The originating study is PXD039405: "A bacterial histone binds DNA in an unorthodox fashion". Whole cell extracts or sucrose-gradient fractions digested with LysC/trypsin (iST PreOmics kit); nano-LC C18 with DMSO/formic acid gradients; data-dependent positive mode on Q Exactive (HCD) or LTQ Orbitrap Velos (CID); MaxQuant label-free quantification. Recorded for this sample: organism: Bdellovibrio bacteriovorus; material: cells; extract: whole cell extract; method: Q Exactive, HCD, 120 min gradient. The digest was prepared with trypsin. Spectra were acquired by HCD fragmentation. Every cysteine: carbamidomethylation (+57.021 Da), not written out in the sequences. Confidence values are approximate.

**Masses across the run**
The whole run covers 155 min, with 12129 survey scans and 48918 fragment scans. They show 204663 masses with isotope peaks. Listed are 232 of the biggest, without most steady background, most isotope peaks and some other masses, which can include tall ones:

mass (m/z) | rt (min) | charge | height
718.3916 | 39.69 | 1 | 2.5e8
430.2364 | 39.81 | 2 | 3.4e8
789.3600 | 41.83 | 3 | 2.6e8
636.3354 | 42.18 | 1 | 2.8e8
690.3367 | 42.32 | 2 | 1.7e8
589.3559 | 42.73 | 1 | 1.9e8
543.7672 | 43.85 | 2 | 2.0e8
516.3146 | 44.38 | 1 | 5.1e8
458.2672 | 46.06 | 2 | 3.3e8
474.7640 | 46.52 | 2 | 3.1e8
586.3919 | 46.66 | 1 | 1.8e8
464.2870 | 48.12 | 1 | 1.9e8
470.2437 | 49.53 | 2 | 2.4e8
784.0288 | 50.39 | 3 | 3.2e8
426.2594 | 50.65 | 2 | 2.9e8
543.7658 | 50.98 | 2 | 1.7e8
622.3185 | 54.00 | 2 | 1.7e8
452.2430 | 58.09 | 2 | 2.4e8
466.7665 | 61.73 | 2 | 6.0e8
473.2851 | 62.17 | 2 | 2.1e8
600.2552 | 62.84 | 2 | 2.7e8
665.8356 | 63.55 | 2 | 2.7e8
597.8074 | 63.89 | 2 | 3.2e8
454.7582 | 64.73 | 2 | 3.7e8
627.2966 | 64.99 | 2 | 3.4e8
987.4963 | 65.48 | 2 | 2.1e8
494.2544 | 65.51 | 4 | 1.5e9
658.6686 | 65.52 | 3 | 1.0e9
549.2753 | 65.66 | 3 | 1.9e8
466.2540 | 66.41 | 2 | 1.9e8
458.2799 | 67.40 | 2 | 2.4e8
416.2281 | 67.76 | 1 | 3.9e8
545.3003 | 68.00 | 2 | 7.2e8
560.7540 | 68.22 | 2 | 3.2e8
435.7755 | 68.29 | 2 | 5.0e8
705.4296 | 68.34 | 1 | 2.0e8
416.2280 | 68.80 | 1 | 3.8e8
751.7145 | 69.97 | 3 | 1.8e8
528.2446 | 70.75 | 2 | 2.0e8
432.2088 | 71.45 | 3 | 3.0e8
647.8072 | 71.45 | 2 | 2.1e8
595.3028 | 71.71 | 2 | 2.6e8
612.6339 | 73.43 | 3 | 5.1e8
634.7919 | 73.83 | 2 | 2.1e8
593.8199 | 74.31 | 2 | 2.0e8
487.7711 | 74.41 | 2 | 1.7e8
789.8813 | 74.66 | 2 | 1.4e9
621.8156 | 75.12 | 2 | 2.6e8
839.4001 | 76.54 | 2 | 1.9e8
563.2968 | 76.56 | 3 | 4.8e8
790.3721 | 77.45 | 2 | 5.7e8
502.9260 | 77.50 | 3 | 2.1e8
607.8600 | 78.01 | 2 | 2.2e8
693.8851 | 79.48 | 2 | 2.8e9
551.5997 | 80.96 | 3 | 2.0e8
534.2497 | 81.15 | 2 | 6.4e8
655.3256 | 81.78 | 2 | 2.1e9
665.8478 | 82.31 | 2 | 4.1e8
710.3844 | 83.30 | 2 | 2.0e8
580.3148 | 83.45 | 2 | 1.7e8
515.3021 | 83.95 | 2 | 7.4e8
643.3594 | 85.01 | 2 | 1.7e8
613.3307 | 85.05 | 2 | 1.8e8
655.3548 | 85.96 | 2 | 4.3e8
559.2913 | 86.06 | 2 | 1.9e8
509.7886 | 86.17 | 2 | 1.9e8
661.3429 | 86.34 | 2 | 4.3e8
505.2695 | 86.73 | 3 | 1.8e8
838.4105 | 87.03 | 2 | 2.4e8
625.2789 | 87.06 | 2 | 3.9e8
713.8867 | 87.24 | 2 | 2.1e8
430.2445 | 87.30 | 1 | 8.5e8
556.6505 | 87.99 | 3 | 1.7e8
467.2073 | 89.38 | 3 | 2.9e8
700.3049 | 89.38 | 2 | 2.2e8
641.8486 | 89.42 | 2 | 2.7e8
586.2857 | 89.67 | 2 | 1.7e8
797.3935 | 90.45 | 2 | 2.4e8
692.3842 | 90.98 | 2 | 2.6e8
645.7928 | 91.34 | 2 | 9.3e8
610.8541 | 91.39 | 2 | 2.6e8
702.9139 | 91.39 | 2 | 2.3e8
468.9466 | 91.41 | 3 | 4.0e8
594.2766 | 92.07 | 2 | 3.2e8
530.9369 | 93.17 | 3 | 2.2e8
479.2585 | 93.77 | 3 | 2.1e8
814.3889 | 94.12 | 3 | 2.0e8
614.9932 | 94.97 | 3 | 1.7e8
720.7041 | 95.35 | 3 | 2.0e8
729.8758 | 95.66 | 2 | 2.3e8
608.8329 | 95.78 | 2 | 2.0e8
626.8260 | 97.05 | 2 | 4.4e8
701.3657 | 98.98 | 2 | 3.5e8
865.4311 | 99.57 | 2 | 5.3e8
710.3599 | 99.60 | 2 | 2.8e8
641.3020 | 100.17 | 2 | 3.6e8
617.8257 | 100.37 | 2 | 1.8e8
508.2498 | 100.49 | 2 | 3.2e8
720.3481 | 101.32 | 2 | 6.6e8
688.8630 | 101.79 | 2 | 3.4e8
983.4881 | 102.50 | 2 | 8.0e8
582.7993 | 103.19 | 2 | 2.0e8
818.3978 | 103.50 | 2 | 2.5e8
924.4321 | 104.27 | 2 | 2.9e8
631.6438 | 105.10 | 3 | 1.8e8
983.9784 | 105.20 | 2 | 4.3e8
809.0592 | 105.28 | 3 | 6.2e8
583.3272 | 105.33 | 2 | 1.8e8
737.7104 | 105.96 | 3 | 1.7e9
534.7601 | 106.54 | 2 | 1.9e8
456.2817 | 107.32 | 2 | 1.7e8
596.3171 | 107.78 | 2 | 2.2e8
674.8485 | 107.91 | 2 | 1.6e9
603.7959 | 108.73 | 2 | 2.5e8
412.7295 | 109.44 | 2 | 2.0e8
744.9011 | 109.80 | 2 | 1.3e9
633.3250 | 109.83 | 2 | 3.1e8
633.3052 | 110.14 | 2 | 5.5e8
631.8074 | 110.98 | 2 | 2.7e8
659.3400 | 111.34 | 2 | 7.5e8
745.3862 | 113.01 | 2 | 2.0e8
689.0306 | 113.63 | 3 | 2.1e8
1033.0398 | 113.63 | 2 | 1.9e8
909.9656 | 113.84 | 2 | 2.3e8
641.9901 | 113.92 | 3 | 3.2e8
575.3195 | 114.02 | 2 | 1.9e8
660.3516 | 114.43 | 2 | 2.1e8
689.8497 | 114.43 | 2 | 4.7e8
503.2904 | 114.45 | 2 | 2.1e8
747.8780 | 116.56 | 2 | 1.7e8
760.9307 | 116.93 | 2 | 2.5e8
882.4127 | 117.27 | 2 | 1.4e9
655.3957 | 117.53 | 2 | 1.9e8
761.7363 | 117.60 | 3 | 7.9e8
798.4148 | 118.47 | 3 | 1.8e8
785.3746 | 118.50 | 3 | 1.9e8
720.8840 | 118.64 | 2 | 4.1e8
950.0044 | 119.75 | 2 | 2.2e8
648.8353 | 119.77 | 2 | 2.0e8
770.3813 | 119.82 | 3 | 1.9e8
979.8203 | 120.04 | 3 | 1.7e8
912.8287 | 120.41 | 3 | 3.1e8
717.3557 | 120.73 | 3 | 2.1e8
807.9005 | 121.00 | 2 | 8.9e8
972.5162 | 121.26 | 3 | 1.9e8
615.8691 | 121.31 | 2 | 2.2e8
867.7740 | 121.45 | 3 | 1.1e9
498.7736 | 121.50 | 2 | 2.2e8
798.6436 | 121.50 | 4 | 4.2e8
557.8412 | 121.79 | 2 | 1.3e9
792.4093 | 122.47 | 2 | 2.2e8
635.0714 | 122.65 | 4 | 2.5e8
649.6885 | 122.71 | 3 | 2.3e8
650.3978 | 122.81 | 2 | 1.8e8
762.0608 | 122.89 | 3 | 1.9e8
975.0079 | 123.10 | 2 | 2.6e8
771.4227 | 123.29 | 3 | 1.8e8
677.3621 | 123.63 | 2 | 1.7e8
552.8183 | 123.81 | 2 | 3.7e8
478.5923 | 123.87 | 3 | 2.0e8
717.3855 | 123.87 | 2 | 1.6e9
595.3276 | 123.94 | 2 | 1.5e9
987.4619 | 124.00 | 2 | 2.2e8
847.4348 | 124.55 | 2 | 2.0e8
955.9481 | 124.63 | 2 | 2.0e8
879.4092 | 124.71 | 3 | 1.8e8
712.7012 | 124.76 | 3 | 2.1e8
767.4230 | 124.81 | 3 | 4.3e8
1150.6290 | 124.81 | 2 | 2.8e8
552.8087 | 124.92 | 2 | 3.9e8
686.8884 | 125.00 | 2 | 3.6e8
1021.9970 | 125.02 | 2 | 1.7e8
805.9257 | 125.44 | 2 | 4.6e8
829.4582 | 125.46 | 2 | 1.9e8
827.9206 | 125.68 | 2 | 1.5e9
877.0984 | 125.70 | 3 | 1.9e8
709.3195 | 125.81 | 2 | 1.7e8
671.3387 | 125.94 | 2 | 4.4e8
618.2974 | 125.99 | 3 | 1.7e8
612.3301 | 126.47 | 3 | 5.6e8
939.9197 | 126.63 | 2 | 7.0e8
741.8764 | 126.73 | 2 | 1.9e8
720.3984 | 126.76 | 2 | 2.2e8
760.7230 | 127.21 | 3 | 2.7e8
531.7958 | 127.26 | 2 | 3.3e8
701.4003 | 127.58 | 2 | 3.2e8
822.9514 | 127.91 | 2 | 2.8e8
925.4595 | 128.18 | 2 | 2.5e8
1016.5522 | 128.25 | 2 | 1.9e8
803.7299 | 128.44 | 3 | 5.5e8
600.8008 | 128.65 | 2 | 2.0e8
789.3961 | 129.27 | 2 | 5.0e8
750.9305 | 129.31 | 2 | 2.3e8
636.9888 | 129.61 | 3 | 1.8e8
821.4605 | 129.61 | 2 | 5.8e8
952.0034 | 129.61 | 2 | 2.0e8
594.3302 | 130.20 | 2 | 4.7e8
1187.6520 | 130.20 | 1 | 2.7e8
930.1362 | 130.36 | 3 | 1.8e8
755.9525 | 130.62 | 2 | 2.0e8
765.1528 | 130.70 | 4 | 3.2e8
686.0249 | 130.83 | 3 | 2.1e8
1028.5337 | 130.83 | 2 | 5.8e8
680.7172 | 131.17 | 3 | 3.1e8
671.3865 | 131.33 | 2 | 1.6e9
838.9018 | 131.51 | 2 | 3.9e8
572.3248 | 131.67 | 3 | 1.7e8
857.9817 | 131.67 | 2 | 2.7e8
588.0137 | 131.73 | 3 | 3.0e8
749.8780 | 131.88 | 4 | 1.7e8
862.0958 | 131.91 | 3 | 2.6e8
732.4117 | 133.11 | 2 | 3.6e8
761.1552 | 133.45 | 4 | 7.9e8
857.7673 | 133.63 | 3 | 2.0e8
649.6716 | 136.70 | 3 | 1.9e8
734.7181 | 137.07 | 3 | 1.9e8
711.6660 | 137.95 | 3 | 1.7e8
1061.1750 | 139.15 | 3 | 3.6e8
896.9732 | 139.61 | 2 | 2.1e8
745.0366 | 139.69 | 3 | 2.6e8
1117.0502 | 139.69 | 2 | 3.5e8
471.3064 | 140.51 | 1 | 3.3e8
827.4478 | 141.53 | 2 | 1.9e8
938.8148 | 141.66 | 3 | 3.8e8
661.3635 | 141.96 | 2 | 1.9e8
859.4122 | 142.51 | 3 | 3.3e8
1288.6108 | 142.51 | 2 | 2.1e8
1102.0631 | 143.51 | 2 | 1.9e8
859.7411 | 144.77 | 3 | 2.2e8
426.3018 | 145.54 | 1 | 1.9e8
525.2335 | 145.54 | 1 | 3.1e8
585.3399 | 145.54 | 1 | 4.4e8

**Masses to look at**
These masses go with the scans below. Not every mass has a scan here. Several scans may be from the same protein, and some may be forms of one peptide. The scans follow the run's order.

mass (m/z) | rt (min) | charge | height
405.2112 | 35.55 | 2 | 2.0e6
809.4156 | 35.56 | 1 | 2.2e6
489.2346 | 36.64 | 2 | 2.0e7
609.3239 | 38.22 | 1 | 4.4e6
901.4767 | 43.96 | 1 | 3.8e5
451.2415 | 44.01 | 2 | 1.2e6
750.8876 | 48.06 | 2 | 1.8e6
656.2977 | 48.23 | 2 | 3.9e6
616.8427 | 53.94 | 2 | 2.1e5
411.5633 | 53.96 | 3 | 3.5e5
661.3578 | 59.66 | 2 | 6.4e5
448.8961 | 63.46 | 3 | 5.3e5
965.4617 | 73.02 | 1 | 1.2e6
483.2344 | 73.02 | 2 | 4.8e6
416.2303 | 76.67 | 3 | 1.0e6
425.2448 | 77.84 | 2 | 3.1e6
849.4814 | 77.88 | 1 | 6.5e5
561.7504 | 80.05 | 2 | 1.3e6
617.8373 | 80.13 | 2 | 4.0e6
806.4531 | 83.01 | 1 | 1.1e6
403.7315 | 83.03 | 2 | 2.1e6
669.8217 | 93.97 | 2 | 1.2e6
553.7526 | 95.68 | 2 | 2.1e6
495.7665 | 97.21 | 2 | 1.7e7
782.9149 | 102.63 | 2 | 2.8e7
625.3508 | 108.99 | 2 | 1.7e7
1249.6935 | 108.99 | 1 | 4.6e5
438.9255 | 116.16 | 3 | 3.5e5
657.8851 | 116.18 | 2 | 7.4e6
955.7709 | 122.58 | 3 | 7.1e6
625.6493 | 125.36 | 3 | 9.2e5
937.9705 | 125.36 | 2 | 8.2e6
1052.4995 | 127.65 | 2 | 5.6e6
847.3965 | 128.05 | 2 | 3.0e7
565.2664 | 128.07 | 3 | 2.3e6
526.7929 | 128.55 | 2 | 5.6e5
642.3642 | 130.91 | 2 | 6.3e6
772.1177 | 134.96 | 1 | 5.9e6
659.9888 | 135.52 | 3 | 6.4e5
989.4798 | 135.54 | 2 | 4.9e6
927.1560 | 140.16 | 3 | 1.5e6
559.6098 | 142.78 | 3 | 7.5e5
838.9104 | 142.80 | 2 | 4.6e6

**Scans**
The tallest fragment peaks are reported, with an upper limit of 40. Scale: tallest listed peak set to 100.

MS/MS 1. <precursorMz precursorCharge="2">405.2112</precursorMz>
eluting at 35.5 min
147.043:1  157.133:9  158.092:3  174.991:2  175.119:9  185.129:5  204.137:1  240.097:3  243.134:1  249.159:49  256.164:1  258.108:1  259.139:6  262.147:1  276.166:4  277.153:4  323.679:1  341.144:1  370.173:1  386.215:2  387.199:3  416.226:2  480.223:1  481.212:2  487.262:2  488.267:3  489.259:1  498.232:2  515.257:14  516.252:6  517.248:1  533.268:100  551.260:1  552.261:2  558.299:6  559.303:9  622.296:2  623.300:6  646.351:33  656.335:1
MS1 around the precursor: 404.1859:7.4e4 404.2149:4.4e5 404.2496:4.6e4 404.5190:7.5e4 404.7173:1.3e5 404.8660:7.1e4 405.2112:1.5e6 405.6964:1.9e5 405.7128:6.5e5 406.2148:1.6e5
Fragment assignments: 204.137: y2, 249.159: a2, 277.153: b2, 323.679: y8 2+, 515.257: y7-H2O, 533.268: y7, 646.351: y8
Best candidate: YLSGGGAGK, 0.85
Source protein: Alpha-2-macroglobulin family protein (LMANV2_490014, A0AAQ1P1G5, Leptospira interrogans)
Probable co-eluting peptide: ALAATGM[+15.9949]R (2+, m/z 403.71): 175.119: y1, 185.129: b2, 256.164: b3, 480.223: y4, 551.260: y5, 622.296: y6

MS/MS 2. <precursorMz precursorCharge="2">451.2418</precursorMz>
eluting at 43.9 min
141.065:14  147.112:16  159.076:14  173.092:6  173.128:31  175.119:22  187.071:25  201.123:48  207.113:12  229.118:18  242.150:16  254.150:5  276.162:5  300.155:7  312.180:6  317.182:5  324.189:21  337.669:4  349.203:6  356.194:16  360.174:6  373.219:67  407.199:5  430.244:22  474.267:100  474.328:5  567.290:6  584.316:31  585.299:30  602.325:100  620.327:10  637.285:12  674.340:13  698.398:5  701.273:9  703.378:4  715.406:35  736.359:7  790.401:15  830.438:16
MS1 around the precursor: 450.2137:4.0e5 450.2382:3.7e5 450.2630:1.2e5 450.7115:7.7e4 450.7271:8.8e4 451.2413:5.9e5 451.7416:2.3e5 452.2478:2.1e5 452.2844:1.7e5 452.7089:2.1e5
Fragment assignments: 159.076: a2, 175.119: y1, 187.071: b2, 201.123: int DL-CO, 229.118: int DL, 242.150: int LQ, 300.155: b3, 349.203: y6-H2O 2+, 356.194: y3-NH3, 373.219: y3, 474.267: y4, 584.316: y5-H2O, 585.299: y5-NH3, 602.325: y5, 715.406: y6, 830.438: y7
Best candidate: ADLQTPTR, 0.99
Source protein: Endolytic murein transglycosylase (mltG, Q6MRF5)

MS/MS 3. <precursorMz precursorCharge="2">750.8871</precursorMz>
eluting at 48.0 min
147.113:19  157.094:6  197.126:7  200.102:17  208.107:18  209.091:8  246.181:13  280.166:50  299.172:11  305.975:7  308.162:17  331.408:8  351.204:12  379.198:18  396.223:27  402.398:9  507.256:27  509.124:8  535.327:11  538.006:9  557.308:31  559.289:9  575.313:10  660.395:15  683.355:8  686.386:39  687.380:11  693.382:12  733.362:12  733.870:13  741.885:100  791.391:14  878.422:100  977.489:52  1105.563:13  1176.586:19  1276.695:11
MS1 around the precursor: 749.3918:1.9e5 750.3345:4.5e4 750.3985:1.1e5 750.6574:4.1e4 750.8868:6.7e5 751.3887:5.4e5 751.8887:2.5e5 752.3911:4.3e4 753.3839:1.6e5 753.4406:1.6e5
Fragment assignments: 147.113: y1, 200.102: int AQ, 208.107: b2-H2O, 209.091: b2-NH3, 246.181: y2, 299.172: int VAQ, 308.162: b3-NH3, 379.198: b4-NH3, 396.223: b4, 507.256: b5-NH3, 557.308: y5-H2O, 575.313: y5, 741.885: p-H2O 2+, 791.391: y7, 878.422: y8, 977.489: y9, 1176.586: y11
Best candidate: QPVAQVSSEQNSVK, 0.99
Source protein: Uncharacterized protein (Bd2436, Q6MKF8)

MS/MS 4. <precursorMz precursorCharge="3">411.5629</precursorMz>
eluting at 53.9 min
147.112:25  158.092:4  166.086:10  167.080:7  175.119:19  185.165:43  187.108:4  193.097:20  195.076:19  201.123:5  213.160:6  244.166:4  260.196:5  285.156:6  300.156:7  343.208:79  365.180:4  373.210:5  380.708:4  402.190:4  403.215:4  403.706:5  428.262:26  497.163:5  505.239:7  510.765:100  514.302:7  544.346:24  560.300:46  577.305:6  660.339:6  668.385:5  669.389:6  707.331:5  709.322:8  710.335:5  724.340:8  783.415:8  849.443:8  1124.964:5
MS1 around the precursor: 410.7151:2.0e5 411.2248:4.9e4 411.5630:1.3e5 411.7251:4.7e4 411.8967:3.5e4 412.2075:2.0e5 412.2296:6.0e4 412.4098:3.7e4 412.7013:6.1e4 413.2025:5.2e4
Fragment assignments: 158.092: y1-NH3, 175.119: y1, 185.165: a2, 213.160: b2, 343.208: y6 2+, 403.215: b7 2+, 428.262: y4, 510.765: y9 2+, 560.300: y10 2+, 668.385: y6-NH3, 783.415: y7-NH3
Best candidate: IVGYDTRPVGR, 0.99
Source protein: Uncharacterized protein (Bd2436, Q6MKF8)

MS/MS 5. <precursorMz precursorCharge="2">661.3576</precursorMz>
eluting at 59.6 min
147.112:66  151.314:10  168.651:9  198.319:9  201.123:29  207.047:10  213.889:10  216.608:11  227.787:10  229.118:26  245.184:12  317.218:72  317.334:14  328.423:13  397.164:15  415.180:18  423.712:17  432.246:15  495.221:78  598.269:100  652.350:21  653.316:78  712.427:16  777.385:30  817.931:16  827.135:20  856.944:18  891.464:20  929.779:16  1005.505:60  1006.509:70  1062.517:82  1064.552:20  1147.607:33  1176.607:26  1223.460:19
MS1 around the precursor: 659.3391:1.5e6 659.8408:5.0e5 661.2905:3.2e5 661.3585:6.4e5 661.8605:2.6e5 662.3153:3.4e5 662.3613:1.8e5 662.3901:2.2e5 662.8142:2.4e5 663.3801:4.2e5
Fragment assignments: 147.112: y1, 317.218: y3, 432.246: y4, 652.350: p-H2O 2+, 777.385: b7, 1005.505: b9, 1006.509: b9 isotope, 1062.517: b10, 1064.552: y10, 1147.607: y11-H2O
Best candidate: RTPTGTYIDGIK, 0.99
Source protein: Uncharacterized protein (Bd2436, Q6MKF8)

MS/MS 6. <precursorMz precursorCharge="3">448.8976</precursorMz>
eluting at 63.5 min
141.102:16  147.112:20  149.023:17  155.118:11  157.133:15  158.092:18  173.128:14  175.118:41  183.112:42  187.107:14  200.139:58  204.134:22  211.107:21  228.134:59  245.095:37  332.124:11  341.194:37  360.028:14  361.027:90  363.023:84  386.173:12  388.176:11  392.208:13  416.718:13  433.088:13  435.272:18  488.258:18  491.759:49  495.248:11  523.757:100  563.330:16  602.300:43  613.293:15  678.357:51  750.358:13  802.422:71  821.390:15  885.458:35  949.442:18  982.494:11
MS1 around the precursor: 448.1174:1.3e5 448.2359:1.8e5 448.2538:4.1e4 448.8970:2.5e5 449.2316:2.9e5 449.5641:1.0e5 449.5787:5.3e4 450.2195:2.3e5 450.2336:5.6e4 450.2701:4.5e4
Fragment assignments: 147.112: y1, 187.107: y2-NH3, 200.139: a2, 204.134: y2, 211.107: b2-NH3, 228.134: b2, 245.095: int PM[+15.9949], 332.124: int PM[+15.9949]S, 341.194: y3, 488.258: y4, 491.759: y9-CH4SO 2+, 523.757: y9 2+, 602.300: y5, 802.422: y7, 885.458: y8-CH4SO, 949.442: y8
Best candidate: LNAPM[+15.9949]SLNFHGK, 0.99
Source protein: Uncharacterized protein (Bd2436, Q6MKF8)

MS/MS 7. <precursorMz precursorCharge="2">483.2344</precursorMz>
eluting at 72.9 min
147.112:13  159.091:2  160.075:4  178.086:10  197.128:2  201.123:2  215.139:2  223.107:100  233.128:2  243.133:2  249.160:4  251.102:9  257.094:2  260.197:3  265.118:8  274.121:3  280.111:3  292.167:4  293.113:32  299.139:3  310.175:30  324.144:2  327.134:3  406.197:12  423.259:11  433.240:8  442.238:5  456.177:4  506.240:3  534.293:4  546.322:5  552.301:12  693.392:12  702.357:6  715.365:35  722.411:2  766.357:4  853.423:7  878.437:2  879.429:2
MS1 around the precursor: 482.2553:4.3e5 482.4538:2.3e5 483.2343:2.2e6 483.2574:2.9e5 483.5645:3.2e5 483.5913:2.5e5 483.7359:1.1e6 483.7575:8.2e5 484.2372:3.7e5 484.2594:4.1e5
Fragment assignments: 147.112: y1, 215.139: int EI-CO, 223.107: a2, 243.133: int EI, 251.102: b2, 265.118: int YE-CO, 292.167: y2-H2O, 293.113: int YE, 299.139: int YY-CO, 310.175: y2, 327.134: int YY, 406.197: int YEI, 423.259: y3, 456.177: int YYE, 534.293: y4-H2O, 552.301: y4, 715.365: y5
Best candidate: SYYEIYK, 0.99
Source protein: Uncharacterized protein (Bd2436, Q6MKF8)

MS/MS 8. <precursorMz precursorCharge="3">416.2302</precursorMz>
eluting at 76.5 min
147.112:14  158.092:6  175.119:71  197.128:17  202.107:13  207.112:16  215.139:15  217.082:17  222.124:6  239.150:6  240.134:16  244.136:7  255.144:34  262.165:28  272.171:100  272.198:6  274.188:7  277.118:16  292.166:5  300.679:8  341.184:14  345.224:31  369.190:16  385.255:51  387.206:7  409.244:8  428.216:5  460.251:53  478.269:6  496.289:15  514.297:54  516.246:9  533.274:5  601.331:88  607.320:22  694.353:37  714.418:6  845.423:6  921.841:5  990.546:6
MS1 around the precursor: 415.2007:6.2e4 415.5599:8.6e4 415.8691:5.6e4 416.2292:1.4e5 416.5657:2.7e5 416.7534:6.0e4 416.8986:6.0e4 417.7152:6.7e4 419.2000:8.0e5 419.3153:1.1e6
Fragment assignments: 158.092: y1-NH3, 175.119: y1, 217.082: int SE, 239.150: b2-H2O, 240.134: b2-NH3, 255.144: y2-NH3, 272.171: y2, 277.118: int FE, 292.166: y5-H2O 2+, 385.255: y3, 387.206: b3-NH3, 496.289: y4-H2O, 514.297: y4, 516.246: b4-NH3, 533.274: b4, 601.331: y5, 714.418: y6
Best candidate: QKFELSEIPR, 0.99
Source protein: Uncharacterized protein (Bd2436, Q6MKF8)

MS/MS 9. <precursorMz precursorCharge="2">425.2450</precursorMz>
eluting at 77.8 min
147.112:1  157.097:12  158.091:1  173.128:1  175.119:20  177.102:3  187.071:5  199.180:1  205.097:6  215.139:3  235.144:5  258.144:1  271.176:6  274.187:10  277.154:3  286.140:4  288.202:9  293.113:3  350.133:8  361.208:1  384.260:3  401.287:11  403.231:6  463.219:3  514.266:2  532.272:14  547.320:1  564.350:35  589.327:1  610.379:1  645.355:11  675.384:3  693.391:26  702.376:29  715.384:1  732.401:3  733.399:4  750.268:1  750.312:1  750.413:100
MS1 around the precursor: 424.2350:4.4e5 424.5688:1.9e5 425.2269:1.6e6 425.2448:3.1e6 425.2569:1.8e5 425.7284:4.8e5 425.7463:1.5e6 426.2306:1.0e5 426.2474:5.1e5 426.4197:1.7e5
Fragment assignments: 157.097: b2, 158.091: y1-NH3, 175.119: y1, 187.071: int GE, 258.144: a3, 271.176: y2-NH3, 277.154: int YL, 286.140: b3, 288.202: y2, 293.113: int EY, 350.133: int GEY, 384.260: y3-NH3, 401.287: y3, 463.219: int GEYL, 547.320: y4-NH3, 564.350: y4, 693.391: y5, 732.401: y6-H2O, 750.413: y6
Best candidate: VGEYLLR, 0.99
Source protein: Endolytic murein transglycosylase (mltG, Q6MRF5)
Probable co-eluting peptide: FGLEEVR (2+, m/z 425.23): 205.097: b2, 274.187: y2, 403.231: y3, 532.272: y4, 645.355: y5, 702.376: y6

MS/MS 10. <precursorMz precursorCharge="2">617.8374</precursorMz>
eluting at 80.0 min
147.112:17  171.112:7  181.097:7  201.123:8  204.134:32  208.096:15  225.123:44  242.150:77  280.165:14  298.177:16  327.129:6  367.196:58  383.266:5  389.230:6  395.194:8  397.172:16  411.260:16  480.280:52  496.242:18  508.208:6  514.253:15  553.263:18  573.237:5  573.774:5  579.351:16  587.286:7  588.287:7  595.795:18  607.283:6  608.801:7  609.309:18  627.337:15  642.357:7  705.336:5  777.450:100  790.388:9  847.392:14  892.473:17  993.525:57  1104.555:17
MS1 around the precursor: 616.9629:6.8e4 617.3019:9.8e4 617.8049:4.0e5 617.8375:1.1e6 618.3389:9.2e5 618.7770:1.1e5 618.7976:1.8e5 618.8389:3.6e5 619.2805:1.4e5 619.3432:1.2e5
Fragment assignments: 147.112: y1, 201.123: int TV, 204.134: y2, 225.123: b2-NH3, 242.150: b2, 280.165: int PTV-H2O, 298.177: int PTV, 367.196: y3, 389.230: y7 2+, 411.260: int PTVI, 480.280: y4, 579.351: y5, 777.450: y7, 892.473: y8, 993.525: y9, 1104.555: y10-NH3
Best candidate: LQTDPTVIYGK, 0.99
Source protein: Endolytic murein transglycosylase (mltG, Q6MRF5)

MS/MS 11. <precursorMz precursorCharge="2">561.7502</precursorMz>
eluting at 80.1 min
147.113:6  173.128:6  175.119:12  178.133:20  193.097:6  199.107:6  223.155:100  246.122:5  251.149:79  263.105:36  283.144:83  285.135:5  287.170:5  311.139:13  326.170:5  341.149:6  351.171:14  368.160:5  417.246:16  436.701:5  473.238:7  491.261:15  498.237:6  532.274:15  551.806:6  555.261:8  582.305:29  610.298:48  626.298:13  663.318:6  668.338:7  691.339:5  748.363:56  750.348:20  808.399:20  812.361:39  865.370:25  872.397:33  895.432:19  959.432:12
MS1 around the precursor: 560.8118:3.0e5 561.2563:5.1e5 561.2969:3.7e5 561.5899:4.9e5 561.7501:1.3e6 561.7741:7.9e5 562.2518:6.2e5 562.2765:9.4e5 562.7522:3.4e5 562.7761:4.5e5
Fragment assignments: 147.113: y1, 283.144: a2, 287.170: y3-CH4SO, 311.139: b2, 351.171: y3, 368.160: b3, 491.261: y5-CH4SO, 498.237: y4, 555.261: y5, 626.298: y6, 691.339: y7-CH4SO, 748.363: y8-CH4SO, 812.361: y8, 895.432: y9-CH4SO, 959.432: y9
Best candidate: YFGEAGFGM[+15.9949]K, 0.99
Source protein: Uncharacterized protein (Bd2436, Q6MKF8)
Probable co-eluting peptide: GKDGVGATMDSMDLER (3+, m/z 561.26): 175.119: y1, 417.246: y3, 532.274: y4, 663.318: y5, 750.348: y6, 865.370: y7

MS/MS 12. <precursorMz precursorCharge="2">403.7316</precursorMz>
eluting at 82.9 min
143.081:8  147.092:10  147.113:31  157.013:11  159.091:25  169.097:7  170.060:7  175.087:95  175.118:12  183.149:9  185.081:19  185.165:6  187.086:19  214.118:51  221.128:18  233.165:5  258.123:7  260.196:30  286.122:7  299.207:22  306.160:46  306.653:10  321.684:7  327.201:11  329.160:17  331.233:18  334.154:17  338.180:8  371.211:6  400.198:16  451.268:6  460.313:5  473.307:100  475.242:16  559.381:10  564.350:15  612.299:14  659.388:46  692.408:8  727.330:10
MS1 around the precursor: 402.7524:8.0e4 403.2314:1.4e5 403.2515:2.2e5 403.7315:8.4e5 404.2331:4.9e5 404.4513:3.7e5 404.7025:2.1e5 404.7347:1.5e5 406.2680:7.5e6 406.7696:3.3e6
Fragment assignments: 143.081: int AA, 147.113: y1, 159.091: imm W, 214.118: int AAA, 258.123: int WA, 260.196: y2, 306.160: a2, 321.684: y6-NH3 2+, 327.201: int AAAI, 329.160: int WAA, 331.233: y3, 334.154: b2, 400.198: int WAAA, 473.307: y5, 659.388: y6
Best candidate: FWAAAIK, 0.95
Source protein: Uncharacterized protein (Bd2436, Q6MKF8)

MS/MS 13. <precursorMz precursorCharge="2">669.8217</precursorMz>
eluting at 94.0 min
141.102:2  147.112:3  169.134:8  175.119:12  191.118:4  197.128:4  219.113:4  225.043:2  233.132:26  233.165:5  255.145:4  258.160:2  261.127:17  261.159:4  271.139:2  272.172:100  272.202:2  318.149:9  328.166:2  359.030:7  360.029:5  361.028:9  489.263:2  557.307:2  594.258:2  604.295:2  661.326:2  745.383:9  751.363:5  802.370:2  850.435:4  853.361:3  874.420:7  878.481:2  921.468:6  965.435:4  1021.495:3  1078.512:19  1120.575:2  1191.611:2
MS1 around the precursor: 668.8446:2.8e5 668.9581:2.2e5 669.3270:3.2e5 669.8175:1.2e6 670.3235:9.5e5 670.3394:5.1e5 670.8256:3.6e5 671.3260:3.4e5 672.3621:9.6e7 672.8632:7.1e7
Fragment assignments: 175.119: y1, 197.128: b2-CH4SO, 233.132: a2, 255.145: y2-NH3, 261.127: b2, 272.172: y2, 318.149: b3, 557.307: y5, 594.258: b5, 745.383: y7, 874.420: y8, 1021.495: y9, 1078.512: y10, 1191.611: y11
Best candidate: M[+15.9949]LGFESTIGDPR, 0.99
Source protein: Uncharacterized protein (Bd2436, Q6MKF8)

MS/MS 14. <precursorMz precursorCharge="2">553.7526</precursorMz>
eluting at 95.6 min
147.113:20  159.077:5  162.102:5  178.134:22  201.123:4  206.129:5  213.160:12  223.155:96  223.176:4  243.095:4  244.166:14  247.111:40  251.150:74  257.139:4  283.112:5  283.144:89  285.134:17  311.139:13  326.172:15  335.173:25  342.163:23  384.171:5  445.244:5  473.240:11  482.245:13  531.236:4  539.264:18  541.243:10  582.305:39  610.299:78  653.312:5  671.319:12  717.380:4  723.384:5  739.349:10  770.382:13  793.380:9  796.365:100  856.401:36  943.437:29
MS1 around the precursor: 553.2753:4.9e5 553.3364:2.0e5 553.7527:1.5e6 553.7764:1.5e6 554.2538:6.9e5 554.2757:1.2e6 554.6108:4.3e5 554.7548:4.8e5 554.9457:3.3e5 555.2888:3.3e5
Against scan 11, this peptide measures about 16.00 Da lighter. The peaks in common include scan 11's b2 and y1. Moved by the same mass: that scan's y3 to 335.173, y4 to 482.245, y5 to 539.264, y6 to 610.299, y8 to 796.365.
Fragment assignments: 147.113: y1, 283.144: a2, 311.139: b2, 335.173: y3, 482.245: y4, 539.264: y5, 610.299: y6, 739.349: y7, 796.365: y8, 943.437: y9
Best candidate: YFGEAGFGMK, 0.99
Source protein: Uncharacterized protein (Bd2436, Q6MKF8)

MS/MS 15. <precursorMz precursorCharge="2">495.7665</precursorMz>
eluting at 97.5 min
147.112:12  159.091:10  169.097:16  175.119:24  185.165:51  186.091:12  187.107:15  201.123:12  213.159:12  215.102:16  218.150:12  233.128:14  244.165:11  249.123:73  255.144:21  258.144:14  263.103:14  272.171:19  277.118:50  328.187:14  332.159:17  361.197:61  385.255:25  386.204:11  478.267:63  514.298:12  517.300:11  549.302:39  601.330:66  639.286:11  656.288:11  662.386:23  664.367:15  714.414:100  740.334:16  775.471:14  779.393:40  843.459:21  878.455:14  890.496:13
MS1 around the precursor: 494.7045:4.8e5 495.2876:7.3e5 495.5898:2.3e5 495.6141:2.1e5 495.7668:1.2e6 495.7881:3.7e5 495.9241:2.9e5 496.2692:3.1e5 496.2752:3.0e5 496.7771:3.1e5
Compared with scan 8, this peptide measures about 256.15 Da lighter. Recurring here: scan 8's y1, y2, y3, y4, y5 and y6. Moved by the same mass: that scan's b4 to 277.118 (b2 here).
Fragment assignments: 175.119: y1, 201.123: int LS, 249.123: a2, 255.144: y2-NH3, 272.171: y2, 277.118: b2, 385.255: y3, 514.298: y4, 601.330: y5, 714.414: y6, 843.459: y7
Best candidate: FELSEIPR, 0.99
Source protein: Uncharacterized protein (Bd2436, Q6MKF8)

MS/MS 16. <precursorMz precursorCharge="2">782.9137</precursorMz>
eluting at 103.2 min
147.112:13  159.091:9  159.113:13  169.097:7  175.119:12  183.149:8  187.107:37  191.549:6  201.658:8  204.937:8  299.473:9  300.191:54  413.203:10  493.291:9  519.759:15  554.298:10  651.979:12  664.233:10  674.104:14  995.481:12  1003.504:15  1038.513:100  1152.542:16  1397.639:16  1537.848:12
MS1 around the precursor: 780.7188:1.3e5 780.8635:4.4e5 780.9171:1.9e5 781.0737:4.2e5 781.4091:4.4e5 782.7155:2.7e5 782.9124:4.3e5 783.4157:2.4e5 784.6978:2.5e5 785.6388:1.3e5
Fragment assignments: 147.112: y1, 159.113: a2, 169.097: b2-H2O, 187.107: b2, 300.191: b3, 519.759: y9 2+, 1038.513: y9, 1152.542: y10
Best candidate: SVILNPDQYSSLTK, 0.90
Source protein: Uncharacterized protein (Bd2436, Q6MKF8)

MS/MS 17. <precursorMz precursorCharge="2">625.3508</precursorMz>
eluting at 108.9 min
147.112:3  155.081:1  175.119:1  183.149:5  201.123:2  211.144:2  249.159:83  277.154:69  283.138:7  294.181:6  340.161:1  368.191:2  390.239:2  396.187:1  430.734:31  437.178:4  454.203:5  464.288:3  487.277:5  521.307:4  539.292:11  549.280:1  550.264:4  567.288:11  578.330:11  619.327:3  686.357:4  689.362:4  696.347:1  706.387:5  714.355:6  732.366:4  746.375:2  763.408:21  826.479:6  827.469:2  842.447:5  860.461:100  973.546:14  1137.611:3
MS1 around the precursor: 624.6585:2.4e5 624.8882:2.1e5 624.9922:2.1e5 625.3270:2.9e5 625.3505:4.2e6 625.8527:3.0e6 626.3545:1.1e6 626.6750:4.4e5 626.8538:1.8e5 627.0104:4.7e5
Fragment assignments: 147.112: y1, 155.081: int PG, 183.149: int LP-CO, 211.144: int LP, 249.159: a2, 277.154: b2, 283.138: int PGQ, 294.181: y2, 340.161: int PGQG, 390.239: b3, 430.734: y9 2+, 454.203: int PGQGGG, 464.288: y4, 487.277: y10 2+, 521.307: y5, 578.330: y6, 689.362: y7-NH3, 706.387: y7, 746.375: y8-NH3, 763.408: y8, 860.461: y9, 973.546: y10
Best candidate: IYLPGQGGGIFK, 0.99
Source protein: Uncharacterized protein (Bd2436, Q6MKF8)

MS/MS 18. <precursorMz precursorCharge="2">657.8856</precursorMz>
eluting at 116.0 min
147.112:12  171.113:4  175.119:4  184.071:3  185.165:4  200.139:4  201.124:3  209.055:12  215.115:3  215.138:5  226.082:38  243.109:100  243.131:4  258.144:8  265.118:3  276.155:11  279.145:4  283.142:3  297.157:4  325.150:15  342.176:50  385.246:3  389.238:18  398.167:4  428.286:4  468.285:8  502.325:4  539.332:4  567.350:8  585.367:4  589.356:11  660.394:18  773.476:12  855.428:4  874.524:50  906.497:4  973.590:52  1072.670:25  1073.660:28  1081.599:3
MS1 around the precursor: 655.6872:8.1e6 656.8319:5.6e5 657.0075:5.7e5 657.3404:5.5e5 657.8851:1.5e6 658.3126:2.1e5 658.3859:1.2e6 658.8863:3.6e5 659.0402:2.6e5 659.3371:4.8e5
Fragment assignments: 147.112: y1, 201.124: int VT, 215.115: a2, 215.138: int TL, 226.082: b2-NH3, 243.109: b2, 258.144: y2-H2O, 276.155: y2, 325.150: b3-NH3, 342.176: b3, 385.246: int VTLA, 389.238: y3, 502.325: y4, 589.356: y5, 660.394: y6, 773.476: y7, 874.524: y8, 973.590: y9, 1072.670: y10
Best candidate: NQVVTLASIIEK, 0.99
Source protein: Endolytic murein transglycosylase (mltG, Q6MRF5)

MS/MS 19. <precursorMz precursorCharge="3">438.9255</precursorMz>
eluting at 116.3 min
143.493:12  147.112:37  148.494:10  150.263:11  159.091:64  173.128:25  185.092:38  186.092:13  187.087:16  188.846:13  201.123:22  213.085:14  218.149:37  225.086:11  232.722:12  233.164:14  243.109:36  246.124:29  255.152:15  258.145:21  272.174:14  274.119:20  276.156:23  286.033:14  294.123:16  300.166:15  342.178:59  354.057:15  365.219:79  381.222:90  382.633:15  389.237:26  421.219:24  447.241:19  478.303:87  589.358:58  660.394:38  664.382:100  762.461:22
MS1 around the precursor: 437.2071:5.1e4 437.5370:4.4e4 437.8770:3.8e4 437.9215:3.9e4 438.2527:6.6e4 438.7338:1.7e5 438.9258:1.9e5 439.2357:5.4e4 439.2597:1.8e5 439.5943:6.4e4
Same neutral mass as scan 18, at another charge and at about the same time. The peaks in common include that scan's b2, b3, y1, y2, y3, y5 and y6.
Fragment assignments: 147.112: y1, 243.109: b2, 258.145: y2-H2O, 276.156: y2, 342.178: b3, 389.237: y3, 589.358: y5, 660.394: y6
Best candidate: NQVVTLASIIEK, 0.99
Source protein: Endolytic murein transglycosylase (mltG, Q6MRF5)

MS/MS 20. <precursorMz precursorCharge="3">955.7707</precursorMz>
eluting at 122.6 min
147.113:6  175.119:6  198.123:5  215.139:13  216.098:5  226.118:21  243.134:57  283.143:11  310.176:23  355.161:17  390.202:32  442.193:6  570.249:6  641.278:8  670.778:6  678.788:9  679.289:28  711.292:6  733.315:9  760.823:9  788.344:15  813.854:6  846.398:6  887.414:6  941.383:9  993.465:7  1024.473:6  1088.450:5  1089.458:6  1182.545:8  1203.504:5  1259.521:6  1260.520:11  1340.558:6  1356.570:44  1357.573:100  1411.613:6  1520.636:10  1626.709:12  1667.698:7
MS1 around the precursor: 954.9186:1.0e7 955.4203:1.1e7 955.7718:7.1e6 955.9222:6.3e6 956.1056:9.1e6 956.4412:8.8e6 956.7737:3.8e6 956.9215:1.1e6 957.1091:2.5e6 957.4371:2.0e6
Fragment assignments: 147.113: y1, 198.123: a2, 226.118: b2, 310.176: y2, 355.161: b3, 442.193: b4, 570.249: b5, 641.278: y5, 733.315: b6, 788.344: y6, 813.854: y14 2+, 846.398: b7, 887.414: y7, 993.465: b8, 1024.473: y8, 1182.545: y10, 1411.613: y12, 1626.709: y14
Best candidate: PQESQYLFFVSQNDGTHVFSEDYK, 0.99
Source protein: Endolytic murein transglycosylase (mltG, Q6MRF5)

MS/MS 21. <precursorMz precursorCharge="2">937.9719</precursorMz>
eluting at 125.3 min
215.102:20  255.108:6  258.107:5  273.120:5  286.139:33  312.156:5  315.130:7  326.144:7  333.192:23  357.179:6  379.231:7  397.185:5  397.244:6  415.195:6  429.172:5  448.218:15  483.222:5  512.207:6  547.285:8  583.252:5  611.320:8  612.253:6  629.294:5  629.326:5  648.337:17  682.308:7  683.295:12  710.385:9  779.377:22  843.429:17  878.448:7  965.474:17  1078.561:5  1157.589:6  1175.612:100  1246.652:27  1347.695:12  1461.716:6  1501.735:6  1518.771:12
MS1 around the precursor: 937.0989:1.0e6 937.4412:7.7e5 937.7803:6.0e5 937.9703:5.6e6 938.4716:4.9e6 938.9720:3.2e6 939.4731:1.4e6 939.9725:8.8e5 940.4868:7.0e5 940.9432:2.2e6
Fragment assignments: 215.102: b2, 255.108: int GNT-H2O, 258.107: int DAA, 273.120: int GNT, 286.139: b3, 315.130: int DAAG, 333.192: y2, 357.179: b4, 397.244: int PLSV, 448.218: y3, 547.285: y4, 612.253: b7-NH3, 629.294: b7, 648.337: y5, 682.308: b8-H2O, 683.295: b8-NH3, 779.377: y6, 878.448: y7, 965.474: y8, 1078.561: y9, 1157.589: y10-H2O, 1175.612: y10, 1246.652: y11, 1347.695: y12, 1501.735: y14-NH3, 1518.771: y14
Best candidate: VDAAGNTAPLSVMTVDWK, 0.99
Source protein: Uncharacterized protein (Bd2436, Q6MKF8)

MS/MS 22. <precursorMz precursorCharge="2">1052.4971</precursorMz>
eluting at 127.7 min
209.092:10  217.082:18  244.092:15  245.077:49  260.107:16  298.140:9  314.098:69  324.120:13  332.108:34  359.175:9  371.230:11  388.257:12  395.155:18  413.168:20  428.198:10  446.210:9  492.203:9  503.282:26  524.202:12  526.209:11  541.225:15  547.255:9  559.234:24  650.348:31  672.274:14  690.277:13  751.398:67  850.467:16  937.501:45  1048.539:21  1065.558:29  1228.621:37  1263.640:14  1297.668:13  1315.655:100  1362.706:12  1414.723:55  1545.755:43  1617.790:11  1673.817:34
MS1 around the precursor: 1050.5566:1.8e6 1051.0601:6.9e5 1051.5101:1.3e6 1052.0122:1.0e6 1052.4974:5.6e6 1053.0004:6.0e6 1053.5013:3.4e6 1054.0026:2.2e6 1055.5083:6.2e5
Fragment assignments: 217.082: a2, 244.092: int DQ, 245.077: b2, 260.107: int GAM, 314.098: b3-H2O, 332.108: b3, 359.175: int VGAM, 371.230: y3-NH3, 388.257: y3, 413.168: b4-H2O, 503.282: y4, 541.225: b6-H2O, 559.234: b6, 650.348: y5, 690.277: b7, 751.398: y6, 850.467: y7, 937.501: y8, 1048.539: y9-NH3, 1065.558: y9, 1228.621: y10, 1315.655: y11, 1414.723: y12, 1545.755: y13, 1673.817: y15
Best candidate: DESVGAMVSYQSVTFDQLK, 0.99
Source protein: Uncharacterized protein (Bd2436, Q6MKF8)

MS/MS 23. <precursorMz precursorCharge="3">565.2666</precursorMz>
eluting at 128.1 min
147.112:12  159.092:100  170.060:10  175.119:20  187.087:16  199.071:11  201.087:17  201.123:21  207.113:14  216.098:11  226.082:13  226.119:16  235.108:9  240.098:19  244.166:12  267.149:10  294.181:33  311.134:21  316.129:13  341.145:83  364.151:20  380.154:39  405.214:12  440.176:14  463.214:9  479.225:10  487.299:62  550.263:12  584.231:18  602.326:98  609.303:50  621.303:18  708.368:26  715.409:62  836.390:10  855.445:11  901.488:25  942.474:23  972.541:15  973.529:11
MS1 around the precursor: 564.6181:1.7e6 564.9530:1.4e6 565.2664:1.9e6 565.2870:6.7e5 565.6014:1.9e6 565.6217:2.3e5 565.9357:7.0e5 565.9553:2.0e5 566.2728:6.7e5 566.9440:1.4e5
Fragment assignments: 147.112: y1, 159.092: imm W, 216.098: a2, 226.082: b2-H2O, 294.181: y2, 341.145: b3, 405.214: y3-H2O, 584.231: b5, 609.303: y4, 708.368: y5, 855.445: y6, 942.474: y7
Best candidate: ENPQDPASFVWEFK, 0.99
Source protein: Uncharacterized protein (Bd2436, Q6MKF8)
Probable co-eluting peptide: EQAEYVAWLDAQLR (3+, m/z 564.62): 175.119: y1, 487.299: y4, 602.326: y5, 715.409: y6, 901.488: y7

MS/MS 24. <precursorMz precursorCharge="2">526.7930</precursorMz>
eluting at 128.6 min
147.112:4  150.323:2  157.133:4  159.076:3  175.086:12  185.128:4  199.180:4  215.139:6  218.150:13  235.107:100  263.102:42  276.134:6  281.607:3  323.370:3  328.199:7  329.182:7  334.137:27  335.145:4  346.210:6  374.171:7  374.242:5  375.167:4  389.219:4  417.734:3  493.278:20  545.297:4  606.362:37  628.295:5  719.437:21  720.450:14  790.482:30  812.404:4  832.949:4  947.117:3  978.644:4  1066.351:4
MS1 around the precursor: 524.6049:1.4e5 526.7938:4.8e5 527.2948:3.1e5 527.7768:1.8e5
Fragment assignments: 147.112: y1, 157.133: int AL-CO, 185.128: int AL, 218.150: y2, 235.107: a2, 263.102: b2, 276.134: int FQ, 328.199: y3-H2O, 329.182: y3-NH3, 334.137: b3, 346.210: y3, 374.242: int LLF, 389.219: int LFQ, 493.278: y4, 606.362: y5, 719.437: y6, 790.482: y7
Best candidate: DFALLFQAK, 0.99
Source protein: Two component response regulator (Bd0429, Q6MQN2)

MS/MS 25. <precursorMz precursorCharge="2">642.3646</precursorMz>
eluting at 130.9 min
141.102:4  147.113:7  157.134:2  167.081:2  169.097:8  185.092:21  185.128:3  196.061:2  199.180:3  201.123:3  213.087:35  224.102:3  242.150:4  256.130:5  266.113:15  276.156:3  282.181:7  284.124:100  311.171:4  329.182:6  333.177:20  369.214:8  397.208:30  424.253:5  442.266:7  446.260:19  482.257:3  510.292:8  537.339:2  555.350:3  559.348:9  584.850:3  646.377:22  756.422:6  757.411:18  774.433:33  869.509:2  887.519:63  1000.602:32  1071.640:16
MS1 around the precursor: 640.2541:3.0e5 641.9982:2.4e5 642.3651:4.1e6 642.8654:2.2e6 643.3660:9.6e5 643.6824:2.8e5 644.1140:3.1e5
Fragment assignments: 141.102: int PA-CO, 147.113: y1, 157.134: int AL-CO, 169.097: int PA, 185.092: a2, 185.128: int AL, 201.123: int SL, 213.087: b2, 242.150: int IQ, 256.130: a3, 266.113: b3-H2O, 276.156: y2, 282.181: int PAL, 284.124: b3, 311.171: int IQS-H2O, 329.182: int IQS, 333.177: y3, 369.214: a4, 397.208: b4, 442.266: int LIQS, 446.260: y4, 510.292: b5, 559.348: y5, 584.850: y11 2+, 646.377: y6, 756.422: y7-H2O, 757.411: y7-NH3, 774.433: y7, 869.509: y8-H2O, 887.519: y8, 1000.602: y9, 1071.640: y10
Best candidate: DPALIQSLLGEK, 0.99
Source protein: Endolytic murein transglycosylase (mltG, Q6MRF5)

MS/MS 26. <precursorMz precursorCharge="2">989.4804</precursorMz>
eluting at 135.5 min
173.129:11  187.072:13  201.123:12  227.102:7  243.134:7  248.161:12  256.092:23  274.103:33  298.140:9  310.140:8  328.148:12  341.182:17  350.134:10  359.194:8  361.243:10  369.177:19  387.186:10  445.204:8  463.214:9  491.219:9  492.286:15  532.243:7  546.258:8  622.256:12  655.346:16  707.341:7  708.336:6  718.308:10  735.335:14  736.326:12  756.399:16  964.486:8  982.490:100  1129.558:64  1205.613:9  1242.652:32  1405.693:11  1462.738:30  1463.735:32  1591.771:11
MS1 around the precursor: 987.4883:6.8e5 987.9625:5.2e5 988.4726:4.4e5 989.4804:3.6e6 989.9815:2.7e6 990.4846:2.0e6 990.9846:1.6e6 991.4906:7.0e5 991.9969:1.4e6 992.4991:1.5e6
Fragment assignments: 173.129: int SL-CO, 187.072: b2, 201.123: int SL, 227.102: int PE, 243.134: int LE, 248.161: y2, 256.092: b3-H2O, 274.103: b3, 310.140: int PET-H2O, 328.148: int PET, 350.134: int EGY, 359.194: a4, 361.243: y3, 369.177: b4-H2O, 387.186: b4, 492.286: y4, 622.256: int PETYM, 655.346: y5, 718.308: b7-H2O, 735.335: int PETYML, 736.326: b7, 756.399: y6, 964.486: y8-H2O, 982.490: y8, 1129.558: y9, 1242.652: y10, 1405.693: y11, 1462.738: y12, 1463.735: y12 isotope, 1591.771: y13
Best candidate: ADSLEGYLFPETYMLTK, 0.99
Source protein: Endolytic murein transglycosylase (mltG, Q6MRF5)

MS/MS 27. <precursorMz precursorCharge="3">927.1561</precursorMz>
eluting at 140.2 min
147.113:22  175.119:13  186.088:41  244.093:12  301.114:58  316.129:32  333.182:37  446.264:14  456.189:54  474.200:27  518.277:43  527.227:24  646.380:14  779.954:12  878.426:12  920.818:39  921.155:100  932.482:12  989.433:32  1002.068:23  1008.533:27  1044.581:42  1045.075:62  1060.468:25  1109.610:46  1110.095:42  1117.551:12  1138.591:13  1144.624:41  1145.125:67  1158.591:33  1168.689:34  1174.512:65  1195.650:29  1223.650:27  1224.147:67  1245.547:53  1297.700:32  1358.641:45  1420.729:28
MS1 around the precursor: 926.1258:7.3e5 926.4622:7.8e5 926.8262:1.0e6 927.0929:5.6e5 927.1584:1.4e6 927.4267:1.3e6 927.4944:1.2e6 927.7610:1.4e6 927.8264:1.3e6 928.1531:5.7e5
Fragment assignments: 147.113: y1, 186.088: b2, 316.129: b3-NH3, 333.182: y3, 446.264: y4, 474.200: b5-NH3, 646.380: y6, 920.818: p-H2O 3+, 921.155: p-NH3 3+, 1044.581: y19 2+, 1045.075: y19 2+ isotope, 1144.624: y21 2+, 1145.125: y21 2+ isotope, 1158.591: b22-NH3 2+, 1168.689: y11, 1223.650: b23 2+, 1224.147: b23 2+ isotope
Best candidate: QGFGTAESFMALVRDPALIQSLLGEK picked at isotope +1, 0.85
Source protein: Endolytic murein transglycosylase (mltG, Q6MRF5)

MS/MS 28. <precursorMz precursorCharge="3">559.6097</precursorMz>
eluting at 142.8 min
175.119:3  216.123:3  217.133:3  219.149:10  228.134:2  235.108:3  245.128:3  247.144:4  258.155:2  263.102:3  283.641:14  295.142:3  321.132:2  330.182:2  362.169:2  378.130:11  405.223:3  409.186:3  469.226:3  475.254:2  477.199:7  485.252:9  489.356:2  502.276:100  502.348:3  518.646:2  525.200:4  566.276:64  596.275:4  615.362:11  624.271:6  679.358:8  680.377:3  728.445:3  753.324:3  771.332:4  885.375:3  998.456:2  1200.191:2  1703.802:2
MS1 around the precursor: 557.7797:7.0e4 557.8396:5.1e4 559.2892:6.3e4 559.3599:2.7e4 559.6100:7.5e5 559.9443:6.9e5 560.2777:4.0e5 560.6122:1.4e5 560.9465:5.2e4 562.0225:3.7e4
Fragment assignments: 175.119: y1, 217.133: int PF-CO, 219.149: a2, 228.134: int NL, 235.108: int FD-CO, 245.128: int PF, 247.144: b2, 258.155: y2-CH4SO, 263.102: int FD, 283.641: y4 2+, 295.142: int FF, 362.169: b3, 378.130: int FDD, 405.223: y3-CH4SO, 409.186: int FFN, 469.226: y3, 477.199: b4, 502.276: y4-CH4SO, 525.200: int FDDF, 566.276: y4, 596.275: a5, 615.362: y5-CH4SO, 624.271: b5, 679.358: y5, 728.445: y6-CH4SO, 753.324: b6-H2O, 771.332: b6, 885.375: b7, 998.456: b8
Best candidate: VFDDFFNLLPFM[+15.9949]R, 0.99
Source protein: Uncharacterized protein (Bd2436, Q6MKF8)

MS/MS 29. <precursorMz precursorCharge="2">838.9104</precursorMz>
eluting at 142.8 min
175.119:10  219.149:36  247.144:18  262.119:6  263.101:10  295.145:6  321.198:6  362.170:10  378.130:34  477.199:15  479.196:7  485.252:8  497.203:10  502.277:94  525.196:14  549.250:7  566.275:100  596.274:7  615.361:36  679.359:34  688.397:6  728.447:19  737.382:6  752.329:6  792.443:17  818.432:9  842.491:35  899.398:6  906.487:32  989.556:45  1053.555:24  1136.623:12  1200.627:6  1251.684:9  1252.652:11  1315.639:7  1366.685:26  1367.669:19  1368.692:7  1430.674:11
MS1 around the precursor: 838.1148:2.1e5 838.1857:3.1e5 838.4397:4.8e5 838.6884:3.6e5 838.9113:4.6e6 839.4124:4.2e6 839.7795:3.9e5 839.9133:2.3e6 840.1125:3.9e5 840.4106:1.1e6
The same neutral mass as scan 28, in a different charge state and at about the same time. Recurring here: scan 28's b2, b3, b4, y1, y4 and y5.
Fragment assignments: 175.119: y1, 219.149: a2, 247.144: b2, 262.119: int FN, 263.101: int FD, 295.145: int FF, 362.170: b3, 378.130: int FDD, 477.199: b4, 502.277: y4-CH4SO, 525.196: int FDDF, 549.250: y4-NH3, 566.275: y4, 615.361: y5-CH4SO, 679.359: y5, 728.447: y6-CH4SO, 792.443: y6, 842.491: y7-CH4SO, 906.487: y7, 989.556: y8-CH4SO, 1053.555: y8, 1136.623: y9-CH4SO, 1200.627: y9, 1315.639: y10, 1366.685: y11-CH4SO, 1430.674: y11
Best candidate: VFDDFFNLLPFM[+15.9949]R, 0.99
Source protein: Uncharacterized protein (Bd2436, Q6MKF8)

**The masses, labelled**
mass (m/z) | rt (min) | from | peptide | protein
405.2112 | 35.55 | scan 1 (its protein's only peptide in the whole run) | YLSGGGAGK | Alpha-2-macroglobulin family protein (A0AAQ1P1G5) (rests on one peptide)
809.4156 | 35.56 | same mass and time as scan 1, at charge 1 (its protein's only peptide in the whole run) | YLSGGGAGK | Alpha-2-macroglobulin family protein (A0AAQ1P1G5) (rests on one peptide)
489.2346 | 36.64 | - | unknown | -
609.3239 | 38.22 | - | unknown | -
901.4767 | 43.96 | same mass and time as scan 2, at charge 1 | ADLQTPTR | mltG
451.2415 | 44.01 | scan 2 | ADLQTPTR | mltG
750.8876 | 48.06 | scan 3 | QPVAQVSSEQNSVK | Uncharacterized protein (Q6MKF8)
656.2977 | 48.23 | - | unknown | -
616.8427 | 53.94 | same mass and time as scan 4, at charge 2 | IVGYDTRPVGR | Uncharacterized protein (Q6MKF8)
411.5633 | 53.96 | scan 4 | IVGYDTRPVGR | Uncharacterized protein (Q6MKF8)
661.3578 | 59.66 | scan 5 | RTPTGTYIDGIK | Uncharacterized protein (Q6MKF8)
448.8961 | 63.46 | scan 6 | LNAPM[+15.9949]SLNFHGK | Uncharacterized protein (Q6MKF8)
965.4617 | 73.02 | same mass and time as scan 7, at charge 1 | SYYEIYK | Uncharacterized protein (Q6MKF8)
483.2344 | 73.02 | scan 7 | SYYEIYK | Uncharacterized protein (Q6MKF8)
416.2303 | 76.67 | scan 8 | QKFELSEIPR | Uncharacterized protein (Q6MKF8)
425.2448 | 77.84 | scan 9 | VGEYLLR | mltG
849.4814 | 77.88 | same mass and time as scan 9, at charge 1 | VGEYLLR | mltG
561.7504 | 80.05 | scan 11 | YFGEAGFGM[+15.9949]K | Uncharacterized protein (Q6MKF8)
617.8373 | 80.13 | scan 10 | LQTDPTVIYGK | mltG
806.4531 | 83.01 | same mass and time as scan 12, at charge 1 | FWAAAIK | Uncharacterized protein (Q6MKF8)
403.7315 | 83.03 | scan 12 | FWAAAIK | Uncharacterized protein (Q6MKF8)
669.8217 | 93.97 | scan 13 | M[+15.9949]LGFESTIGDPR | Uncharacterized protein (Q6MKF8)
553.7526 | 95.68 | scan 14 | YFGEAGFGMK | Uncharacterized protein (Q6MKF8)
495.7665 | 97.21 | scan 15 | FELSEIPR | Uncharacterized protein (Q6MKF8)
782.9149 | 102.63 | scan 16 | SVILNPDQYSSLTK | Uncharacterized protein (Q6MKF8)
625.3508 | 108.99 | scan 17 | IYLPGQGGGIFK | Uncharacterized protein (Q6MKF8)
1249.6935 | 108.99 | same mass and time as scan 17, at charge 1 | IYLPGQGGGIFK | Uncharacterized protein (Q6MKF8)
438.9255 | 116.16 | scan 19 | NQVVTLASIIEK | mltG
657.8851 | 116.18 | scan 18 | NQVVTLASIIEK | mltG
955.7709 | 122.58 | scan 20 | PQESQYLFFVSQNDGTHVFSEDYK | mltG
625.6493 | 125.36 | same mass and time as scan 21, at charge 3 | VDAAGNTAPLSVMTVDWK | Uncharacterized protein (Q6MKF8)
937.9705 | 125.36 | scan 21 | VDAAGNTAPLSVMTVDWK | Uncharacterized protein (Q6MKF8)
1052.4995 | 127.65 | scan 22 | DESVGAMVSYQSVTFDQLK | Uncharacterized protein (Q6MKF8)
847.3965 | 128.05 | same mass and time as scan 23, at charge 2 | ENPQDPASFVWEFK | Uncharacterized protein (Q6MKF8)
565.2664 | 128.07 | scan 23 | ENPQDPASFVWEFK | Uncharacterized protein (Q6MKF8)
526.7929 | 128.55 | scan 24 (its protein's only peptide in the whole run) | DFALLFQAK | Two component response regulator (Q6MQN2) (rests on one peptide)
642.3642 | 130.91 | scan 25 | DPALIQSLLGEK | mltG
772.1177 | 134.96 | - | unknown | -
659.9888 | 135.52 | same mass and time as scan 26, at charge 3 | ADSLEGYLFPETYMLTK | mltG
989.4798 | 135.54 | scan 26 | ADSLEGYLFPETYMLTK | mltG
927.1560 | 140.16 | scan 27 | QGFGTAESFMALVRDPALIQSLLGEK picked at isotope +1 | mltG
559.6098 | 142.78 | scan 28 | VFDDFFNLLPFM[+15.9949]R | Uncharacterized protein (Q6MKF8)
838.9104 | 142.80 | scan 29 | VFDDFFNLLPFM[+15.9949]R | Uncharacterized protein (Q6MKF8)

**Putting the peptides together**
- Scans 2, 9, 10, 18, 19, 20, 25, 26 and 27: 8 peptides of Endolytic murein transglycosylase (mltG, Q6MRF5). These scans cover residues 86-92, 132-174, 208-219, 244-254, 268-275 and 303-326 of its 360 residues.
- Scans 3, 4, 5, 6, 7, 8, 11, 12, 13, 14, 15, 16, 17, 21, 22, 23, 28 and 29: 16 peptides of Uncharacterized protein (Bd2436, Q6MKF8). These scans cover residues 331-367, 369-375, 381-402, 412-423, 429-456, 479-485, 547-564, 575-593, 610-622, 644-655 and 662-671 of its 699 residues.